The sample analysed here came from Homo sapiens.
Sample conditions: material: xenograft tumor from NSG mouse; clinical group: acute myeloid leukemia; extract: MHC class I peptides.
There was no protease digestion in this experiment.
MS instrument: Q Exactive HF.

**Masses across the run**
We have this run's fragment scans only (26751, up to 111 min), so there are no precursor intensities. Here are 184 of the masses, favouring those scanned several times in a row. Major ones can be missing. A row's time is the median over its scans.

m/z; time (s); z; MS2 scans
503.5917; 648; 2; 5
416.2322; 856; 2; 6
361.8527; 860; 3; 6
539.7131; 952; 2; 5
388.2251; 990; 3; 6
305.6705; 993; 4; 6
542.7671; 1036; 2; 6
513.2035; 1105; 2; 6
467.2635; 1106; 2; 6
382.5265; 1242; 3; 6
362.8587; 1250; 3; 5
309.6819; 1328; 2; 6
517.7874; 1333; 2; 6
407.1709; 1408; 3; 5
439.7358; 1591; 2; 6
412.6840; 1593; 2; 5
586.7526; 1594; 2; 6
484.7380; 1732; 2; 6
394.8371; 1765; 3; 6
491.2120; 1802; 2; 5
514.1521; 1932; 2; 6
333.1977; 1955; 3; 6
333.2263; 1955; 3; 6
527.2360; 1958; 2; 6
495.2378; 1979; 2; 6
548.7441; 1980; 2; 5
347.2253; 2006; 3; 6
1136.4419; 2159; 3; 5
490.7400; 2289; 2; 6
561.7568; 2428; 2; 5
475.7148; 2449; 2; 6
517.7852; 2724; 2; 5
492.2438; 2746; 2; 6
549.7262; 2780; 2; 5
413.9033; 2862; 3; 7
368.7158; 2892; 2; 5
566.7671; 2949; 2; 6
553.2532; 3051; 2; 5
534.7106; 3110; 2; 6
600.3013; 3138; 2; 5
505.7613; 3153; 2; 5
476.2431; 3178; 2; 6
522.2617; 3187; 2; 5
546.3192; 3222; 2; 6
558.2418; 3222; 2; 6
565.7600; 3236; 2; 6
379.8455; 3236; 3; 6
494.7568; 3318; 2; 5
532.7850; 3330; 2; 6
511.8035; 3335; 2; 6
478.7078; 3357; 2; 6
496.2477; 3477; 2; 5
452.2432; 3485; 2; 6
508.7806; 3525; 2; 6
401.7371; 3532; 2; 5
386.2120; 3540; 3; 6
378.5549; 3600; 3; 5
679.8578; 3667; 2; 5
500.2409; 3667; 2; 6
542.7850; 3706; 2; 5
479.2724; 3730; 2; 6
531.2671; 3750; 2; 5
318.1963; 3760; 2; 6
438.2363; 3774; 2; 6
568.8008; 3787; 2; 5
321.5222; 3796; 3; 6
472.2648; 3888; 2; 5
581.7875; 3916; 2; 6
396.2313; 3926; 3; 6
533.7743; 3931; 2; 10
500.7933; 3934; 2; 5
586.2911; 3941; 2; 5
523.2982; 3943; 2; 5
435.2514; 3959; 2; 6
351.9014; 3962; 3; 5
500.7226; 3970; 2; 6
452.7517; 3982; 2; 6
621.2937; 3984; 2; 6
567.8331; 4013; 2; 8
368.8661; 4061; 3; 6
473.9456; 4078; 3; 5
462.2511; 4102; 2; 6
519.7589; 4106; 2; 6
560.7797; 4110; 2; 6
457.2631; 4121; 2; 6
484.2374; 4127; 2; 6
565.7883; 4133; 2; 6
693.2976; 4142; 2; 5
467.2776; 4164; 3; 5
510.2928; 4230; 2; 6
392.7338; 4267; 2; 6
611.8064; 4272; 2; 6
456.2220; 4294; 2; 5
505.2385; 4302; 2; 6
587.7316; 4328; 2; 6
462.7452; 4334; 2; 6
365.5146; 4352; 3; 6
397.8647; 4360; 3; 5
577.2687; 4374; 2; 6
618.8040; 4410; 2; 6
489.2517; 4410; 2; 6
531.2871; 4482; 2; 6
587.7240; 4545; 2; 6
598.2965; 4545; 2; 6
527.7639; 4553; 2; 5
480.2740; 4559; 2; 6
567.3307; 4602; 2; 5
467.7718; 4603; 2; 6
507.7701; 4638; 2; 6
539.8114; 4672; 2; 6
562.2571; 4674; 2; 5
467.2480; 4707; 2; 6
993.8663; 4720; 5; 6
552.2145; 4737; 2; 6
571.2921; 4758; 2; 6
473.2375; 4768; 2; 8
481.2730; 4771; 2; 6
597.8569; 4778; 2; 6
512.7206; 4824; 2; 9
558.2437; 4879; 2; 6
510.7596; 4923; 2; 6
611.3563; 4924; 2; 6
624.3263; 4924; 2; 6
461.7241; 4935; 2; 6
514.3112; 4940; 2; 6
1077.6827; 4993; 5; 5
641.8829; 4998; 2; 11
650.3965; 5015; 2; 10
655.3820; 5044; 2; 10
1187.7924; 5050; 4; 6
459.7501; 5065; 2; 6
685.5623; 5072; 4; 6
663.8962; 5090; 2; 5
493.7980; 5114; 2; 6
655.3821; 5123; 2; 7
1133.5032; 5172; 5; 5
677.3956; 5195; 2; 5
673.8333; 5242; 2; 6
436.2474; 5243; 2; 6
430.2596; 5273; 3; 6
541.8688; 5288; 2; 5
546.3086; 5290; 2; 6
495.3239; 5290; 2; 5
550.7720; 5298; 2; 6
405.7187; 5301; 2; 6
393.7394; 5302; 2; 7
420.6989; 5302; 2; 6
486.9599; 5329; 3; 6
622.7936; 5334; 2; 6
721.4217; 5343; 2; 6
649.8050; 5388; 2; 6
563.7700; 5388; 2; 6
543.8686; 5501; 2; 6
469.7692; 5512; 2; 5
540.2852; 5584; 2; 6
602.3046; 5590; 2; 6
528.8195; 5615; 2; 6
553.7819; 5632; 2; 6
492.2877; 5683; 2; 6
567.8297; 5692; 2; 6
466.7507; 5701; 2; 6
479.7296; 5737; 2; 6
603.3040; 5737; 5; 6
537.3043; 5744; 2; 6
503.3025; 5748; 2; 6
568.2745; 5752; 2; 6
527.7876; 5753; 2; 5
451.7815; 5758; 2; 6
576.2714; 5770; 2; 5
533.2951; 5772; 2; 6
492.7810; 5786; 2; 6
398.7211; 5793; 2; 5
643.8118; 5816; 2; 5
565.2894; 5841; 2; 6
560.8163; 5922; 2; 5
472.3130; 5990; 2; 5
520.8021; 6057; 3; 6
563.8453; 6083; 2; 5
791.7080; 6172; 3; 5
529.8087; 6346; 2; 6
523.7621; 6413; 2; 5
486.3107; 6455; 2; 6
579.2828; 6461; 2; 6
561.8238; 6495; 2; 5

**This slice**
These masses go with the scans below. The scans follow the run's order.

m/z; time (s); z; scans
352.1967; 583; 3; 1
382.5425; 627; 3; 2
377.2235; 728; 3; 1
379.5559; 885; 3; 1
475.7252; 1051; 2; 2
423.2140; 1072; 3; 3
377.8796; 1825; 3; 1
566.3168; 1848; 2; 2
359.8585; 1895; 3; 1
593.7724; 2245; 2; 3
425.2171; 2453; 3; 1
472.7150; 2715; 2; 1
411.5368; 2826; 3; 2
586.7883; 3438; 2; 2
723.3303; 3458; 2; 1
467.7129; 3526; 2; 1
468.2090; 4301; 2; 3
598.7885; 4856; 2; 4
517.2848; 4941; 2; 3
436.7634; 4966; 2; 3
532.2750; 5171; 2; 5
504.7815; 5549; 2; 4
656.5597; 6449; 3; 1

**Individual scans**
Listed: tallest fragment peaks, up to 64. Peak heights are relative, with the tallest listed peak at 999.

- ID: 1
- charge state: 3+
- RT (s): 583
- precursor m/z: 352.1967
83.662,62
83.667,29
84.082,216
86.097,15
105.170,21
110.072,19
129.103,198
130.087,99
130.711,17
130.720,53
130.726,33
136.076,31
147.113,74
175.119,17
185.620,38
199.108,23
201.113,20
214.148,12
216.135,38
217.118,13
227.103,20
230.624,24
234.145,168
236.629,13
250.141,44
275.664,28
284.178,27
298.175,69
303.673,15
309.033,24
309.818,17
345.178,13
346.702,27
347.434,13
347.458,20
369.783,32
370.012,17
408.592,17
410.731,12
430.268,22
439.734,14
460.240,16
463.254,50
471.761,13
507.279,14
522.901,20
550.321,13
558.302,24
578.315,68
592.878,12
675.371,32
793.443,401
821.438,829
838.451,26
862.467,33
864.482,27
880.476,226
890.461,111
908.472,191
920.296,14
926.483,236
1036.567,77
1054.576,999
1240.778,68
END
Assignments:
* 147.11 = y1
* 234.15 = y2
* 460.24 = y4
* 230.62 = y4 2+
* 185.62 = b3 2+
* 298.18 = b6 2+
* 346.70 = b7 2+
* 821.44 = b8
* 908.47 = b9
* 129.10 = y1-H2O
* 130.09 = y1-NH3
* 216.14 = y2-H2O
* 217.12 = y2-NH3
* 345.18 = y3-H2O
* 507.28 = b5-NH3
* 578.32 = b6-NH3
* 675.37 = b7-NH3
* 890.46 = b9-H2O
* 793.44 = a8
* 880.48 = a9
* 1054.58 = parent
* 84.08 = K-NH3 immonium
What it could be:
1. GRRPGAPESK | high, 99%

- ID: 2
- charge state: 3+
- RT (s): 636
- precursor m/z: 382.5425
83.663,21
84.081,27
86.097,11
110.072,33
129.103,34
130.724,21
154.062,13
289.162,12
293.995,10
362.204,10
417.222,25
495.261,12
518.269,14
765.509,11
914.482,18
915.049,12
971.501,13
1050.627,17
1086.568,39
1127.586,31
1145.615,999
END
Assignments:
* 289.16 = y3
* 417.22 = y5
* 495.26 = y10 2+
* 914.48 = b9
* 971.50 = b10
* 1145.62 = parent
* 86.10 = L/I immonium
What it could be:
1. RRLESSGAGGR | fairly high, 90%

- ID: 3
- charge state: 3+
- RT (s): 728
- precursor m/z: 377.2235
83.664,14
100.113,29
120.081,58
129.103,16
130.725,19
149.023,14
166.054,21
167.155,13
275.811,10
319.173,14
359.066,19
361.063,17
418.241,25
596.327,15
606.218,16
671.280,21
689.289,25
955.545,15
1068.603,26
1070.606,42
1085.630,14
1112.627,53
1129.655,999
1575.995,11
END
Assignments:
* 319.17 = y3
* 418.24 = y4
* 955.55 = b9
* 596.33 = b5-NH3
* 1129.66 = parent
What it could be:
1. RRTQAVVSGR | fairly high, 90%

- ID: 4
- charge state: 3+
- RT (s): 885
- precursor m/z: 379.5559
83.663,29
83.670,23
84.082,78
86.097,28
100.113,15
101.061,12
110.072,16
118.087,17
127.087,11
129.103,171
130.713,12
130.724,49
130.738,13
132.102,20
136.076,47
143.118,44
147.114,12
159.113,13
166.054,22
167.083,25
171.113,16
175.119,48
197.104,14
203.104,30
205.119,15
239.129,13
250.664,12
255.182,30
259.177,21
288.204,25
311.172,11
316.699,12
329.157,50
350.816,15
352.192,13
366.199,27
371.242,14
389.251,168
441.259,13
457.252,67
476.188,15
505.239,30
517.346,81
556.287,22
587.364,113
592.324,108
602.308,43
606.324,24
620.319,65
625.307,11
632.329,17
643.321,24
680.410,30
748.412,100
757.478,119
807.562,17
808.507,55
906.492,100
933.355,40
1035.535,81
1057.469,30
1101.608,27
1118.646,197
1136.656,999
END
Assignments:
* 175.12 = y1
* 288.20 = y2
* 389.25 = y3
* 517.35 = y4
* 259.18 = y4 2+
* 680.41 = y5
* 808.51 = y6
* 329.16 = b3
* 457.25 = b4
* 620.32 = b5
* 748.41 = b6
* 371.24 = y3-H2O
* 250.66 = y4-NH3 2+
* 197.10 = b2-NH3
* 602.31 = b5-H2O
* 366.20 = b6-NH3 2+
* 592.32 = a5
* 1136.66 = parent
* 84.08 = K-NH3 immonium
* 86.10 = L/I immonium
* 136.08 = Y immonium
What it could be:
1. GRDKYKTLR | high, 99%

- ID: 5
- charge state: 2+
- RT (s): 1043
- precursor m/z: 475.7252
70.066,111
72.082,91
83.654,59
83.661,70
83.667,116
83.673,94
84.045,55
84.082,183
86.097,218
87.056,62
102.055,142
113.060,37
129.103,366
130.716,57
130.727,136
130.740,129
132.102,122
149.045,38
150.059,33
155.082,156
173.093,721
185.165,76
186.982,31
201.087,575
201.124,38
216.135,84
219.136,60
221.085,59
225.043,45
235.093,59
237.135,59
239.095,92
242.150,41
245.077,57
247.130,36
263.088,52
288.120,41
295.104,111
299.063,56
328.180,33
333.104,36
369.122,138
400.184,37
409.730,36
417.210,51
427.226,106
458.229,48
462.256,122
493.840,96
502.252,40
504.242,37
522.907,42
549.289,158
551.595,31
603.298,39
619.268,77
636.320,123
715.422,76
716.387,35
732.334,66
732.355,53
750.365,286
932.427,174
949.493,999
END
Assignments:
* 132.10 = y1
* 247.13 = y2
* 462.26 = y4
* 549.29 = y5
* 636.32 = y6
* 750.37 = y7
* 201.09 = b2
* 732.36 = y7-H2O
* 173.09 = a2
* 417.21 = int. NSSK
* 84.05 = E-H2O immonium
* 84.08 = K-NH3 immonium
* 86.10 = L/I immonium
* 87.06 = N immonium
* 102.06 = E immonium
What it could be:
1. AENSSKSDL | high, 99%

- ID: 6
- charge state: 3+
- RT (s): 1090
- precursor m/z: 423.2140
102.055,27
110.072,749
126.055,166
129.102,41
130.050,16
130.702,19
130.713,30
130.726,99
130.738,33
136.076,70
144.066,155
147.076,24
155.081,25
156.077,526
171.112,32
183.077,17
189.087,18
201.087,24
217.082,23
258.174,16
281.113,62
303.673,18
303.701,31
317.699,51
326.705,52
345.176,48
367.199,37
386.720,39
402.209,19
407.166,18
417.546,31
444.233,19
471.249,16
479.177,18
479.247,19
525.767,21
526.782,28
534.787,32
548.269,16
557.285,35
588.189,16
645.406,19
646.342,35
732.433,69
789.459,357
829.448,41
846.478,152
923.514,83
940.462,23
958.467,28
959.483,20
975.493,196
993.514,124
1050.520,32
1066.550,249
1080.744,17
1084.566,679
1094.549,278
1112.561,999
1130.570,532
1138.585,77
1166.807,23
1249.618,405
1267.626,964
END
Assignments:
* 156.08 = y1
* 789.46 = y6
* 1138.59 = y9
* 201.09 = b2
* 479.18 = b4
* 975.49 = b8
* 1112.56 = b9
* 386.72 = y6-NH3 2+
* 444.23 = y7-NH3 2+
* 1050.52 = y8-NH3
* 525.77 = y8-NH3 2+
* 183.08 = b2-H2O
* 958.47 = b8-NH3
* 479.25 = b8-H2O 2+
* 1094.55 = b9-H2O
* 548.27 = b9-NH3 2+
* 102.06 = a1
* 1084.57 = a9
* 1267.63 = parent
* 110.07 = H immonium
* 136.08 = Y immonium
What it could be:
1. EAYDRRLAHH | medium, 75%

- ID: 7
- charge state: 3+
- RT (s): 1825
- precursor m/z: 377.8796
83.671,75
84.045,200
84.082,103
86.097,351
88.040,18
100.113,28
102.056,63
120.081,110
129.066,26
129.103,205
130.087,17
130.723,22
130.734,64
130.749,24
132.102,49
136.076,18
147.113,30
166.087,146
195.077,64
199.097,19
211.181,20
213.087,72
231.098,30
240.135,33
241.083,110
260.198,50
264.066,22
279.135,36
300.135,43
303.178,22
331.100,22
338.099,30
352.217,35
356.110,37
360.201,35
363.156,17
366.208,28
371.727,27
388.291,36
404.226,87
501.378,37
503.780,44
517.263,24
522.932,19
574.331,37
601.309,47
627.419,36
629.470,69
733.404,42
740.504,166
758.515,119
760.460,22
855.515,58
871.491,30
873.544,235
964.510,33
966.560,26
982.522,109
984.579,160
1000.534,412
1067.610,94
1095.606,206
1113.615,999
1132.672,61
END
Assignments:
* 132.10 = y1
* 260.20 = y2
* 388.29 = y3
* 501.38 = y4
* 629.47 = y5
* 758.52 = y6
* 873.54 = y7
* 1000.53 = b8
* 740.50 = y6-H2O
* 984.58 = y8-H2O
* 241.08 = b2-H2O
* 356.11 = b3-H2O
* 982.52 = b8-H2O
* 102.06 = a1
* 231.10 = a2
* 84.05 = E-H2O immonium
* 84.08 = K-NH3 immonium
* 86.10 = L/I immonium
* 88.04 = D immonium
What it could be:
1. EEDEKLKKL | high, 99%

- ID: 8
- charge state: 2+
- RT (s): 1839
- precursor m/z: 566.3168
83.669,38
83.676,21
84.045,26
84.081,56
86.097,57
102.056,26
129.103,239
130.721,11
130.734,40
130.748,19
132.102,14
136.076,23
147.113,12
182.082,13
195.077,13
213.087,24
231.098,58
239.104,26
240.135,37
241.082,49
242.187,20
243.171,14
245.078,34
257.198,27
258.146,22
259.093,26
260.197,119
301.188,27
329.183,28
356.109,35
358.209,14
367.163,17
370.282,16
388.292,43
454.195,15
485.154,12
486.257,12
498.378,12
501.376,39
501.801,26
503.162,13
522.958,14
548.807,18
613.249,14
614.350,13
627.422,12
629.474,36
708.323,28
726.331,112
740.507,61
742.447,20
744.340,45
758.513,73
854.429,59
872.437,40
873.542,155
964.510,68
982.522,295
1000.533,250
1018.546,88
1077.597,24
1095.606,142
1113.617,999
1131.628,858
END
Same neutral mass as scan 7, in a different charge state and at about the same time. Shared peaks include that scan's b8, y1, y2, y3, y4, y5, y6 and y7.
Assignments:
* 132.10 = y1
* 260.20 = y2
* 388.29 = y3
* 501.38 = y4
* 629.47 = y5
* 758.51 = y6
* 873.54 = y7
* 501.80 = y8 2+
* 259.09 = b2
* 503.16 = b4
* 744.34 = b6
* 872.44 = b7
* 1000.53 = b8
* 242.19 = y2-H2O
* 243.17 = y2-NH3
* 370.28 = y3-H2O
* 740.51 = y6-H2O
* 241.08 = b2-H2O
* 356.11 = b3-H2O
* 485.15 = b4-H2O
* 613.25 = b5-H2O
* 726.33 = b6-H2O
* 854.43 = b7-H2O
* 982.52 = b8-H2O
* 102.06 = a1
* 231.10 = a2
* 1131.63 = parent
* 486.26 = int. DEKL
* 498.38 = int. KLKK
* 84.05 = E-H2O immonium
* 84.08 = K-NH3 immonium
* 86.10 = L/I immonium
What it could be:
1. EEDEKLKKL | high, 99%

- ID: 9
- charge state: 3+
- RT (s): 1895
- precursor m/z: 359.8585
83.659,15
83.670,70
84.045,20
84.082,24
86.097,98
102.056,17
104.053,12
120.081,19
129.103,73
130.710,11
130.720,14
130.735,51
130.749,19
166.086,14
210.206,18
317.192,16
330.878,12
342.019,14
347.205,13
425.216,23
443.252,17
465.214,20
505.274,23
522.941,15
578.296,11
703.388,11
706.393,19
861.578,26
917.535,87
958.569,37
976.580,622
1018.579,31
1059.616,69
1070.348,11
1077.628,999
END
Assignments:
* 465.21 = y4
* 578.30 = y5
* 706.39 = y6
* 102.06 = a1
* 84.05 = E-H2O immonium
* 84.08 = K-NH3 immonium
* 86.10 = L/I immonium
* 104.05 = M immonium
What it could be:
1. EELKIGNKM(+15.99) | fairly high, 90%

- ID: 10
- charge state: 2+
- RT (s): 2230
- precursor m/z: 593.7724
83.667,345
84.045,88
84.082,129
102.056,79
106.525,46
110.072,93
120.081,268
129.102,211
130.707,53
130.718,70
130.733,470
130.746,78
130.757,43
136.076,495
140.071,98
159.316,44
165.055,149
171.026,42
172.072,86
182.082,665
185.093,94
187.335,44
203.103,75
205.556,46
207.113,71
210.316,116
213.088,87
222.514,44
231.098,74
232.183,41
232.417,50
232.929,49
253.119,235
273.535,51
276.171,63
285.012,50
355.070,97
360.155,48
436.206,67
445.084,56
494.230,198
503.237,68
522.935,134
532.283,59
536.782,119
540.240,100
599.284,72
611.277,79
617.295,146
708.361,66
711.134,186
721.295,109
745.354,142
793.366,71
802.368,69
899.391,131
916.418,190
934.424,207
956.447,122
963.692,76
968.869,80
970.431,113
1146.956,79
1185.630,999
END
Assignments: none made
What it could be: no confident match

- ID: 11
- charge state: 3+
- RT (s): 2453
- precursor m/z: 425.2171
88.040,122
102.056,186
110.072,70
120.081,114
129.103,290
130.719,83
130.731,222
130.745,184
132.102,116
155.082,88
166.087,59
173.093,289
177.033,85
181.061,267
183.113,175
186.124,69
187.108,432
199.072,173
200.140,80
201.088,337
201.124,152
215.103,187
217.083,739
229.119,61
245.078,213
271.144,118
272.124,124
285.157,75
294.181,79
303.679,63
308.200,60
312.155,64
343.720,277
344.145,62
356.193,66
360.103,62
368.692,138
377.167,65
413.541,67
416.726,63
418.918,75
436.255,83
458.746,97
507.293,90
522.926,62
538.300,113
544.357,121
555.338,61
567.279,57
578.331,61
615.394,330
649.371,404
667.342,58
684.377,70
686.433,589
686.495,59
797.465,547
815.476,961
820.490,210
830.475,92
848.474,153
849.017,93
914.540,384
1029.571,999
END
Assignments:
* 132.10 = y1
* 544.36 = y4
* 615.39 = y5
* 308.20 = y5 2+
* 686.43 = y6
* 343.72 = y6 2+
* 815.48 = y7
* 914.54 = y8
* 1029.57 = y9
* 245.08 = b2
* 360.10 = b3
* 200.14 = y3-NH3 2+
* 797.47 = y7-H2O
* 88.04 = a1
* 217.08 = a2
* 173.09 = int. EA-CO
* 187.11 = int. DV-CO
* 201.09 = int. EA
* 201.12 = int. VE-CO
* 215.10 = int. DV
* 229.12 = int. VE
* 272.12 = int. EAA
* 344.15 = int. EDV
* 102.06 = E immonium
What it could be:
1. DEDVEAAQRKL | high, 99%

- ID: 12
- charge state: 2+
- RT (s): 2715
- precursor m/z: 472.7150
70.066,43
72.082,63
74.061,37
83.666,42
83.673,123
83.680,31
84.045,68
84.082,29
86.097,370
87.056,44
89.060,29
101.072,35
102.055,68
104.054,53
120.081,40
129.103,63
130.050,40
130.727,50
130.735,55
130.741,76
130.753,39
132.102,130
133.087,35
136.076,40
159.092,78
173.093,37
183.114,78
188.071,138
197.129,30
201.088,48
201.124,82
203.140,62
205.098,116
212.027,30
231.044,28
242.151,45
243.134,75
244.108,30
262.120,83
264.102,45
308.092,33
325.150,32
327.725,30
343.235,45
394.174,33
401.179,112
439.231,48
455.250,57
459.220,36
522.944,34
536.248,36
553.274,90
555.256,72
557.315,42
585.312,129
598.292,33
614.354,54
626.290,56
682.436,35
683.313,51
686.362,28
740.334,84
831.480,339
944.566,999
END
Assignments:
* 205.10 = y1
* 262.12 = y2
* 401.18 = b3
* 555.26 = b5
* 626.29 = b6
* 683.31 = b7
* 740.33 = b8
* 244.11 = y2-H2O
* 598.29 = a6
* 70.07 = P immonium
* 84.05 = E-H2O immonium
* 102.06 = E immonium
* 159.09 = W immonium
What it could be:
1. REDPGAGGW | fairly high, 90%

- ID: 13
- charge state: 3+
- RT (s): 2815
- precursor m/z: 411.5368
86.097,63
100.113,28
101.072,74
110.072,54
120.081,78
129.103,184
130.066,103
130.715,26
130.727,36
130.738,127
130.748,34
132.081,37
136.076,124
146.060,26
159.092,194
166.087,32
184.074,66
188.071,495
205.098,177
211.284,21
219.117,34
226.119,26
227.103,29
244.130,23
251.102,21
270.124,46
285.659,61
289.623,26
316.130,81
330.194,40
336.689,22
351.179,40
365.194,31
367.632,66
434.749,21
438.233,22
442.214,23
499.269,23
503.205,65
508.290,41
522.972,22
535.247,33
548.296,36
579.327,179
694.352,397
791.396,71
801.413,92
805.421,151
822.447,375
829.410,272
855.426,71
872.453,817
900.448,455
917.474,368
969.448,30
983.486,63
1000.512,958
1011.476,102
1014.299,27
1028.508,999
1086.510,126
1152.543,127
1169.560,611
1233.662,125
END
Assignments:
* 205.10 = y1
* 285.66 = b4 2+
* 351.18 = b5 2+
* 829.41 = b6
* 900.45 = b7
* 1028.51 = b8
* 316.13 = y2-NH3
* 442.21 = b7-NH3 2+
* 1011.48 = b8-NH3
* 801.41 = a6
* 872.45 = a7
* 1000.51 = a8
* 101.07 = Q immonium
* 159.09 = W immonium
What it could be:
1. REQRMQAQW | fairly high, 95%

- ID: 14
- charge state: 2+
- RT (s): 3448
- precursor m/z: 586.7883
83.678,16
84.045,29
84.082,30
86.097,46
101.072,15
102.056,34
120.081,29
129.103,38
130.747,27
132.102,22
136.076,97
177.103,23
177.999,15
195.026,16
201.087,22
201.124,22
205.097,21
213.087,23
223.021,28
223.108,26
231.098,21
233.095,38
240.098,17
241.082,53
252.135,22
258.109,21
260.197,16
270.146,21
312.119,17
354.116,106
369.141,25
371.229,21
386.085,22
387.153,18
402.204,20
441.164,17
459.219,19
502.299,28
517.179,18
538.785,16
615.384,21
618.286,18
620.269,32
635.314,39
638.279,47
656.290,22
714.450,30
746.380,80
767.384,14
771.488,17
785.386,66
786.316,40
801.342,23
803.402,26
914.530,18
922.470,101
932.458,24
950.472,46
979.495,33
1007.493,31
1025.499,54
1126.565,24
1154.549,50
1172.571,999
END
Assignments:
* 223.11 = y2
* 618.29 = b6
* 746.38 = b7
* 803.40 = b8
* 402.20 = b8 2+
* 950.47 = b9
* 1007.49 = b10
* 205.10 = y2-H2O
* 785.39 = b8-H2O
* 932.46 = b9-H2O
* 922.47 = a9
* 979.50 = a10
* 1172.57 = parent
* 84.05 = E-H2O immonium
* 84.08 = K-NH3 immonium
* 102.06 = E immonium
* 120.08 = F immonium
What it could be:
1. RETGSSKGFGF | fairly high, 90%

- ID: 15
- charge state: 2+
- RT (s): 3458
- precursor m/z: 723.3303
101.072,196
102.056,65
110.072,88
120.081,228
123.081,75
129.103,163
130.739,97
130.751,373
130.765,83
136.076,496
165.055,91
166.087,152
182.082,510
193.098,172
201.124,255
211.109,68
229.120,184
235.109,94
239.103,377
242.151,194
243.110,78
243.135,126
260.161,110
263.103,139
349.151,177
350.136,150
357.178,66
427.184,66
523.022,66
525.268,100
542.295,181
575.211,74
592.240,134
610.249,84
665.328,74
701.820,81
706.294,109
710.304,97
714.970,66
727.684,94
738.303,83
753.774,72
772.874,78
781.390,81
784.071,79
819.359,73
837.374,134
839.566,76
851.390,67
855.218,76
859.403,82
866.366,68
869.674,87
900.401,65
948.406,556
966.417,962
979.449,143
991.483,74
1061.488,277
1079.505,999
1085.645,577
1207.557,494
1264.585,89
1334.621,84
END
Assignments:
* 182.08 = y1
* 239.10 = y2
* 229.12 = b2
* 665.33 = b6
* 837.37 = b8
* 966.42 = b9
* 1079.51 = b10
* 1207.56 = b11
* 1264.59 = b12
* 349.15 = y3-H2O
* 350.14 = y3-NH3
* 211.11 = b2-H2O
* 819.36 = b8-H2O
* 948.41 = b9-H2O
* 1061.49 = b10-H2O
* 102.06 = a1
* 201.12 = a2
* 242.15 = int. IQ
* 243.14 = int. EI
* 101.07 = Q immonium
* 110.07 = H immonium
* 136.08 = Y immonium
What it could be:
1. EVIGEHGDEIQGY | high, 99%

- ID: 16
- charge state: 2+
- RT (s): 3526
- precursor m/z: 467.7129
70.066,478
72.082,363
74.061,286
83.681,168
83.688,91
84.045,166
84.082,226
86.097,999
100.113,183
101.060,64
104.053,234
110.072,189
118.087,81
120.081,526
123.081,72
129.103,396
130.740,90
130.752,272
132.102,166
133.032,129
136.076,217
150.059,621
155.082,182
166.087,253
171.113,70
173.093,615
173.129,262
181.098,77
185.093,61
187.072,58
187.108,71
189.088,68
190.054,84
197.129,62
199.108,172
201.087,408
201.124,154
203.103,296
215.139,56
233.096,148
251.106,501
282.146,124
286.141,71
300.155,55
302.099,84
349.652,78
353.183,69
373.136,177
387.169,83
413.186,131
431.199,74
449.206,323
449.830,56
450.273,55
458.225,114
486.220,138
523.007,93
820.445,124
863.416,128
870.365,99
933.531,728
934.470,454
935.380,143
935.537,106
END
Assignments:
* 150.06 = y1
* 251.11 = y2
* 449.21 = y4
* 201.09 = b2
* 373.14 = b4
* 486.22 = b5
* 233.10 = y2-H2O
* 431.20 = y4-H2O
* 173.09 = a2
* 458.23 = a5
* 282.15 = int. PTT-H2O
* 286.14 = int. GDL
* 300.16 = int. PTT
* 302.10 = int. EGD
* 70.07 = P immonium
* 74.06 = T immonium
* 84.05 = E-H2O immonium
* 86.10 = L/I immonium
* 104.05 = M immonium
What it could be:
1. AEGDLPTTM | high, 99%

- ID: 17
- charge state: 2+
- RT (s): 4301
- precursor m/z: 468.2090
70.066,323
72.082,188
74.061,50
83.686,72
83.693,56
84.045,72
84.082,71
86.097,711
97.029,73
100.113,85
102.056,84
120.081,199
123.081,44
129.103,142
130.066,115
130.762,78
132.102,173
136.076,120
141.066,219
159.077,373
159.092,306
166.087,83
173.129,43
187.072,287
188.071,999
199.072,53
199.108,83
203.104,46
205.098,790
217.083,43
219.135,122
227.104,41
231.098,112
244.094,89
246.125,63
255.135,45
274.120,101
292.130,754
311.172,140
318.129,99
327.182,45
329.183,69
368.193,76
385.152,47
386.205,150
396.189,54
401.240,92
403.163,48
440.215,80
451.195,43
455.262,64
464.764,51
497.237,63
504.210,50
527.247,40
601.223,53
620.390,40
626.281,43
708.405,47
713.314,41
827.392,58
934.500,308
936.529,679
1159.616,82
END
Assignments:
* 205.10 = y1
* 292.13 = y2
* 187.07 = b2
* 244.09 = b3
* 274.12 = y2-H2O
* 403.16 = y3-H2O
* 504.21 = y4-H2O
* 396.19 = b5-H2O
* 497.24 = b6-H2O
* 626.28 = b7-H2O
* 713.31 = b8-H2O
* 159.08 = a2
* 318.13 = int. TES
* 329.18 = int. GGLT
* 74.06 = T immonium
* 84.05 = E-H2O immonium
* 86.10 = L/I immonium
* 102.06 = E immonium
* 159.09 = W immonium
What it could be:
1. GEGGLTESW | high, 99%

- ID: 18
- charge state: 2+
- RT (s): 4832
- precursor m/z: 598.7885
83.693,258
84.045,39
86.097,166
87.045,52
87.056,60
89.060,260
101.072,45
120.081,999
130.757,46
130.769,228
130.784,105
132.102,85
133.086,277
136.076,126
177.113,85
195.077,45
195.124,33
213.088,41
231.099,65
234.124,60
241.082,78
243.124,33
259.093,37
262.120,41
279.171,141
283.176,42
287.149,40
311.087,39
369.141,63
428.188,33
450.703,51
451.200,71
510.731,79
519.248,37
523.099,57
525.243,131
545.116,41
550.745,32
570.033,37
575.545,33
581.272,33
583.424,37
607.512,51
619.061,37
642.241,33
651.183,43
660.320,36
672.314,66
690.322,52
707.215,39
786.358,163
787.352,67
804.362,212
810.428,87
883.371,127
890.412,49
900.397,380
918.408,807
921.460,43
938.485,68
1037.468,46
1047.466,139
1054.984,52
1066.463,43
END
Assignments:
* 132.10 = y1
* 279.17 = y2
* 810.43 = y6
* 938.49 = y7
* 259.09 = b2
* 690.32 = b5
* 804.36 = b6
* 918.41 = b7
* 921.46 = y7-NH3
* 241.08 = b2-H2O
* 369.14 = b3-H2O
* 525.24 = b4-H2O
* 672.31 = b5-H2O
* 786.36 = b6-H2O
* 900.40 = b7-H2O
* 450.70 = b7-H2O 2+
* 1047.47 = b8-H2O
* 231.10 = a2
* 890.41 = a7
* 234.12 = int. FN-CO
* 262.12 = int. FN
* 84.05 = E-H2O immonium
* 86.10 = L/I immonium
* 87.06 = N immonium
* 101.07 = Q immonium
* 120.08 = F immonium
What it could be:
1. EEQRFNNFL | high, 99%

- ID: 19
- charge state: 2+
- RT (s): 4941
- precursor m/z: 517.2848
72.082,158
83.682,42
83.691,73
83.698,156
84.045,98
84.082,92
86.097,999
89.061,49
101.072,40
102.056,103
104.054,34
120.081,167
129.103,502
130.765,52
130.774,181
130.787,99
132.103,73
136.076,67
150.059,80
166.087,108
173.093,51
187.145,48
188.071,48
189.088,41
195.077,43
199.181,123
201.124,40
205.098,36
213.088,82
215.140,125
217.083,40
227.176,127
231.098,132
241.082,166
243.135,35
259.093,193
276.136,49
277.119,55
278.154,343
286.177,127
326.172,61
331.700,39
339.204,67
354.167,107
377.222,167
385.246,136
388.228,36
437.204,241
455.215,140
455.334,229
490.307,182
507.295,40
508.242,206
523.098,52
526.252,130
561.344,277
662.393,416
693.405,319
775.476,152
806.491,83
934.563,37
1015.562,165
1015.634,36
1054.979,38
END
Assignments:
* 150.06 = y1
* 278.15 = y2
* 377.22 = y3
* 490.31 = y4
* 561.34 = y5
* 662.39 = y6
* 331.70 = y6 2+
* 775.48 = y7
* 259.09 = b2
* 241.08 = b2-H2O
* 354.17 = b3-H2O
* 455.22 = b4-H2O
* 526.25 = b5-H2O
* 102.06 = a1
* 231.10 = a2
* 173.09 = int. TA
* 187.15 = int. IT-CO
* 215.14 = int. IT
* 243.14 = int. EI
* 286.18 = int. ITA
* 385.25 = int. TAIV
* 72.08 = V immonium
* 84.05 = E-H2O immonium
* 84.08 = K-NH3 immonium
* 86.10 = L/I immonium
* 104.05 = M immonium
What it could be:
1. EEITAIVKM | high, 99%

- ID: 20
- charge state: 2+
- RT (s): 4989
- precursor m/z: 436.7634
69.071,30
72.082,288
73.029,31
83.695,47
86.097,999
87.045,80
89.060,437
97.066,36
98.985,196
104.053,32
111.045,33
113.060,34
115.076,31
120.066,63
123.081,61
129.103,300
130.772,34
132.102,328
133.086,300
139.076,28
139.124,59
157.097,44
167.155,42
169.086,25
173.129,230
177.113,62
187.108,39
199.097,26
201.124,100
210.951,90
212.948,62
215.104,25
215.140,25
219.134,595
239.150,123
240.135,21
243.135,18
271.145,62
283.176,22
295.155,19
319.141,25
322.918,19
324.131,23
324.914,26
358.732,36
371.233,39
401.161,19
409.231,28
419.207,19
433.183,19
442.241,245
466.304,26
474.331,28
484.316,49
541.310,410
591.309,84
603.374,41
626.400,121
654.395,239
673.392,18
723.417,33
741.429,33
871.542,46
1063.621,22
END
Assignments: none made
What it could be: unassigned

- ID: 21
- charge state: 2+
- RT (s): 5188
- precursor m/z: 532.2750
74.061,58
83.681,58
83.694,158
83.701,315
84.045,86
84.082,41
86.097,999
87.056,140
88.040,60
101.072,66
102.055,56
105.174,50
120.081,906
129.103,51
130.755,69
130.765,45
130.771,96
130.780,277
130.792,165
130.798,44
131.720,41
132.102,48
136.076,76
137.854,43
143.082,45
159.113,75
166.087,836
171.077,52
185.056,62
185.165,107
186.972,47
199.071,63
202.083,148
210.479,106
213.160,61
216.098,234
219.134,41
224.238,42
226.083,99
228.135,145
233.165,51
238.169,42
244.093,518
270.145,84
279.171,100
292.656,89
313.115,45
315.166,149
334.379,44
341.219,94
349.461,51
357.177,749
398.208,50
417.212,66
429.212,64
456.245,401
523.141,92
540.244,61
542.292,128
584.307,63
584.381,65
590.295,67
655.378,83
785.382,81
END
Assignments:
* 166.09 = y1
* 279.17 = y2
* 244.09 = b2
* 357.18 = b3
* 456.25 = b4
* 584.31 = b5
* 785.38 = b7
* 590.30 = y5-H2O
* 226.08 = b2-H2O
* 87.06 = a1
* 216.10 = a2
* 185.17 = int. IV-CO
* 202.08 = int. SN
* 213.16 = int. IV
* 228.14 = int. VQ
* 315.17 = int. VQS
* 341.22 = int. IVQ
* 429.21 = int. VQSN
* 84.05 = E-H2O immonium
* 86.10 = L/I immonium
* 101.07 = Q immonium
* 102.06 = E immonium
* 120.08 = F immonium
What it could be:
1. NEIVQSNLF | high, 99%

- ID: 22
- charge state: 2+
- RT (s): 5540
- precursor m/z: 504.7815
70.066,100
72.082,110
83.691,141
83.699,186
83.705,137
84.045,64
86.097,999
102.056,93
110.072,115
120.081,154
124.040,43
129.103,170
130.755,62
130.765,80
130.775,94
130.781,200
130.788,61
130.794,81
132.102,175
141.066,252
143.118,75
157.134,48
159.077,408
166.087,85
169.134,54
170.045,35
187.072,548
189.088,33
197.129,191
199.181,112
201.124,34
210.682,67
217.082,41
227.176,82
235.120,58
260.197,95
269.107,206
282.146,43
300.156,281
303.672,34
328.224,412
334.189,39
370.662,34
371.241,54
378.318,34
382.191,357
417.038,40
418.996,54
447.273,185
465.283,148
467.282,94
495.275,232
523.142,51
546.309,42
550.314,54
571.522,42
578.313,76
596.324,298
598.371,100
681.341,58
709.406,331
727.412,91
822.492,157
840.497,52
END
Assignments:
* 132.10 = y1
* 328.22 = y3
* 465.28 = y4
* 596.32 = y5
* 709.41 = y6
* 822.49 = y7
* 187.07 = b2
* 300.16 = b3
* 681.34 = b6
* 447.27 = y4-H2O
* 282.15 = b3-H2O
* 159.08 = a2
* 169.13 = int. PV-CO
* 197.13 = int. PV
* 199.18 = int. LL-CO
* 227.18 = int. LL
* 235.12 = int. HP
* 269.11 = int. MH
* 334.19 = int. HPV
* 382.19 = int. LMH
* 495.28 = int. LLMH
* 70.07 = P immonium
* 72.08 = V immonium
* 84.05 = E-H2O immonium
* 86.10 = L/I immonium
* 102.06 = E immonium
* 110.07 = H immonium
What it could be:
1. GELLMHPVL | high, 99%

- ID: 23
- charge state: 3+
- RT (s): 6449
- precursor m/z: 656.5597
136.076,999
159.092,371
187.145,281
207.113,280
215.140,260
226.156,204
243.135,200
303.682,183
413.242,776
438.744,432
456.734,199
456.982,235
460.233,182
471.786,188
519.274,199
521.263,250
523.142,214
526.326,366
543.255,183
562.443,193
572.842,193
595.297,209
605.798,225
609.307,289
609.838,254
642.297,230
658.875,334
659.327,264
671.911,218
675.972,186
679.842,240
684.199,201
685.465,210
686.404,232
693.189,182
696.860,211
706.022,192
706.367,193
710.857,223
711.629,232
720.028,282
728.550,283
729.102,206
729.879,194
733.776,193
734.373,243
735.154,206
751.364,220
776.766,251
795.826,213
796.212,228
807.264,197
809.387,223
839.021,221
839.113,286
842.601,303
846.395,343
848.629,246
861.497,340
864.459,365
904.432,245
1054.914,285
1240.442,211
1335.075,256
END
Assignments: none made
What it could be: unknown

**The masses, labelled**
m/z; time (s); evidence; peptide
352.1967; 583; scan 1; GRRPGAPESK
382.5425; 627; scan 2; RRLESSGAGGR
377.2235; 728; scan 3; RRTQAVVSGR
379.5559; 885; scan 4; GRDKYKTLR
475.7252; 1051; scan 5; AENSSKSDL
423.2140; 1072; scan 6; EAYDRRLAHH (uncertain)
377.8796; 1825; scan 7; EEDEKLKKL
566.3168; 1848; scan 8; EEDEKLKKL
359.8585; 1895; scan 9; EELKIGNKM(+15.99)
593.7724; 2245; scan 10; not assigned
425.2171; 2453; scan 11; DEDVEAAQRKL
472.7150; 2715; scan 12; REDPGAGGW
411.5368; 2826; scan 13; REQRMQAQW
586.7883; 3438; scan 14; RETGSSKGFGF
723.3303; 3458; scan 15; EVIGEHGDEIQGY
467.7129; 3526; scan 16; AEGDLPTTM
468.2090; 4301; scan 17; GEGGLTESW
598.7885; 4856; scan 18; EEQRFNNFL
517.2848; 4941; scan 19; EEITAIVKM
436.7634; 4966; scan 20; not assigned
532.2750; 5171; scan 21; NEIVQSNLF
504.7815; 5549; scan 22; GELLMHPVL
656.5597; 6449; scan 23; not assigned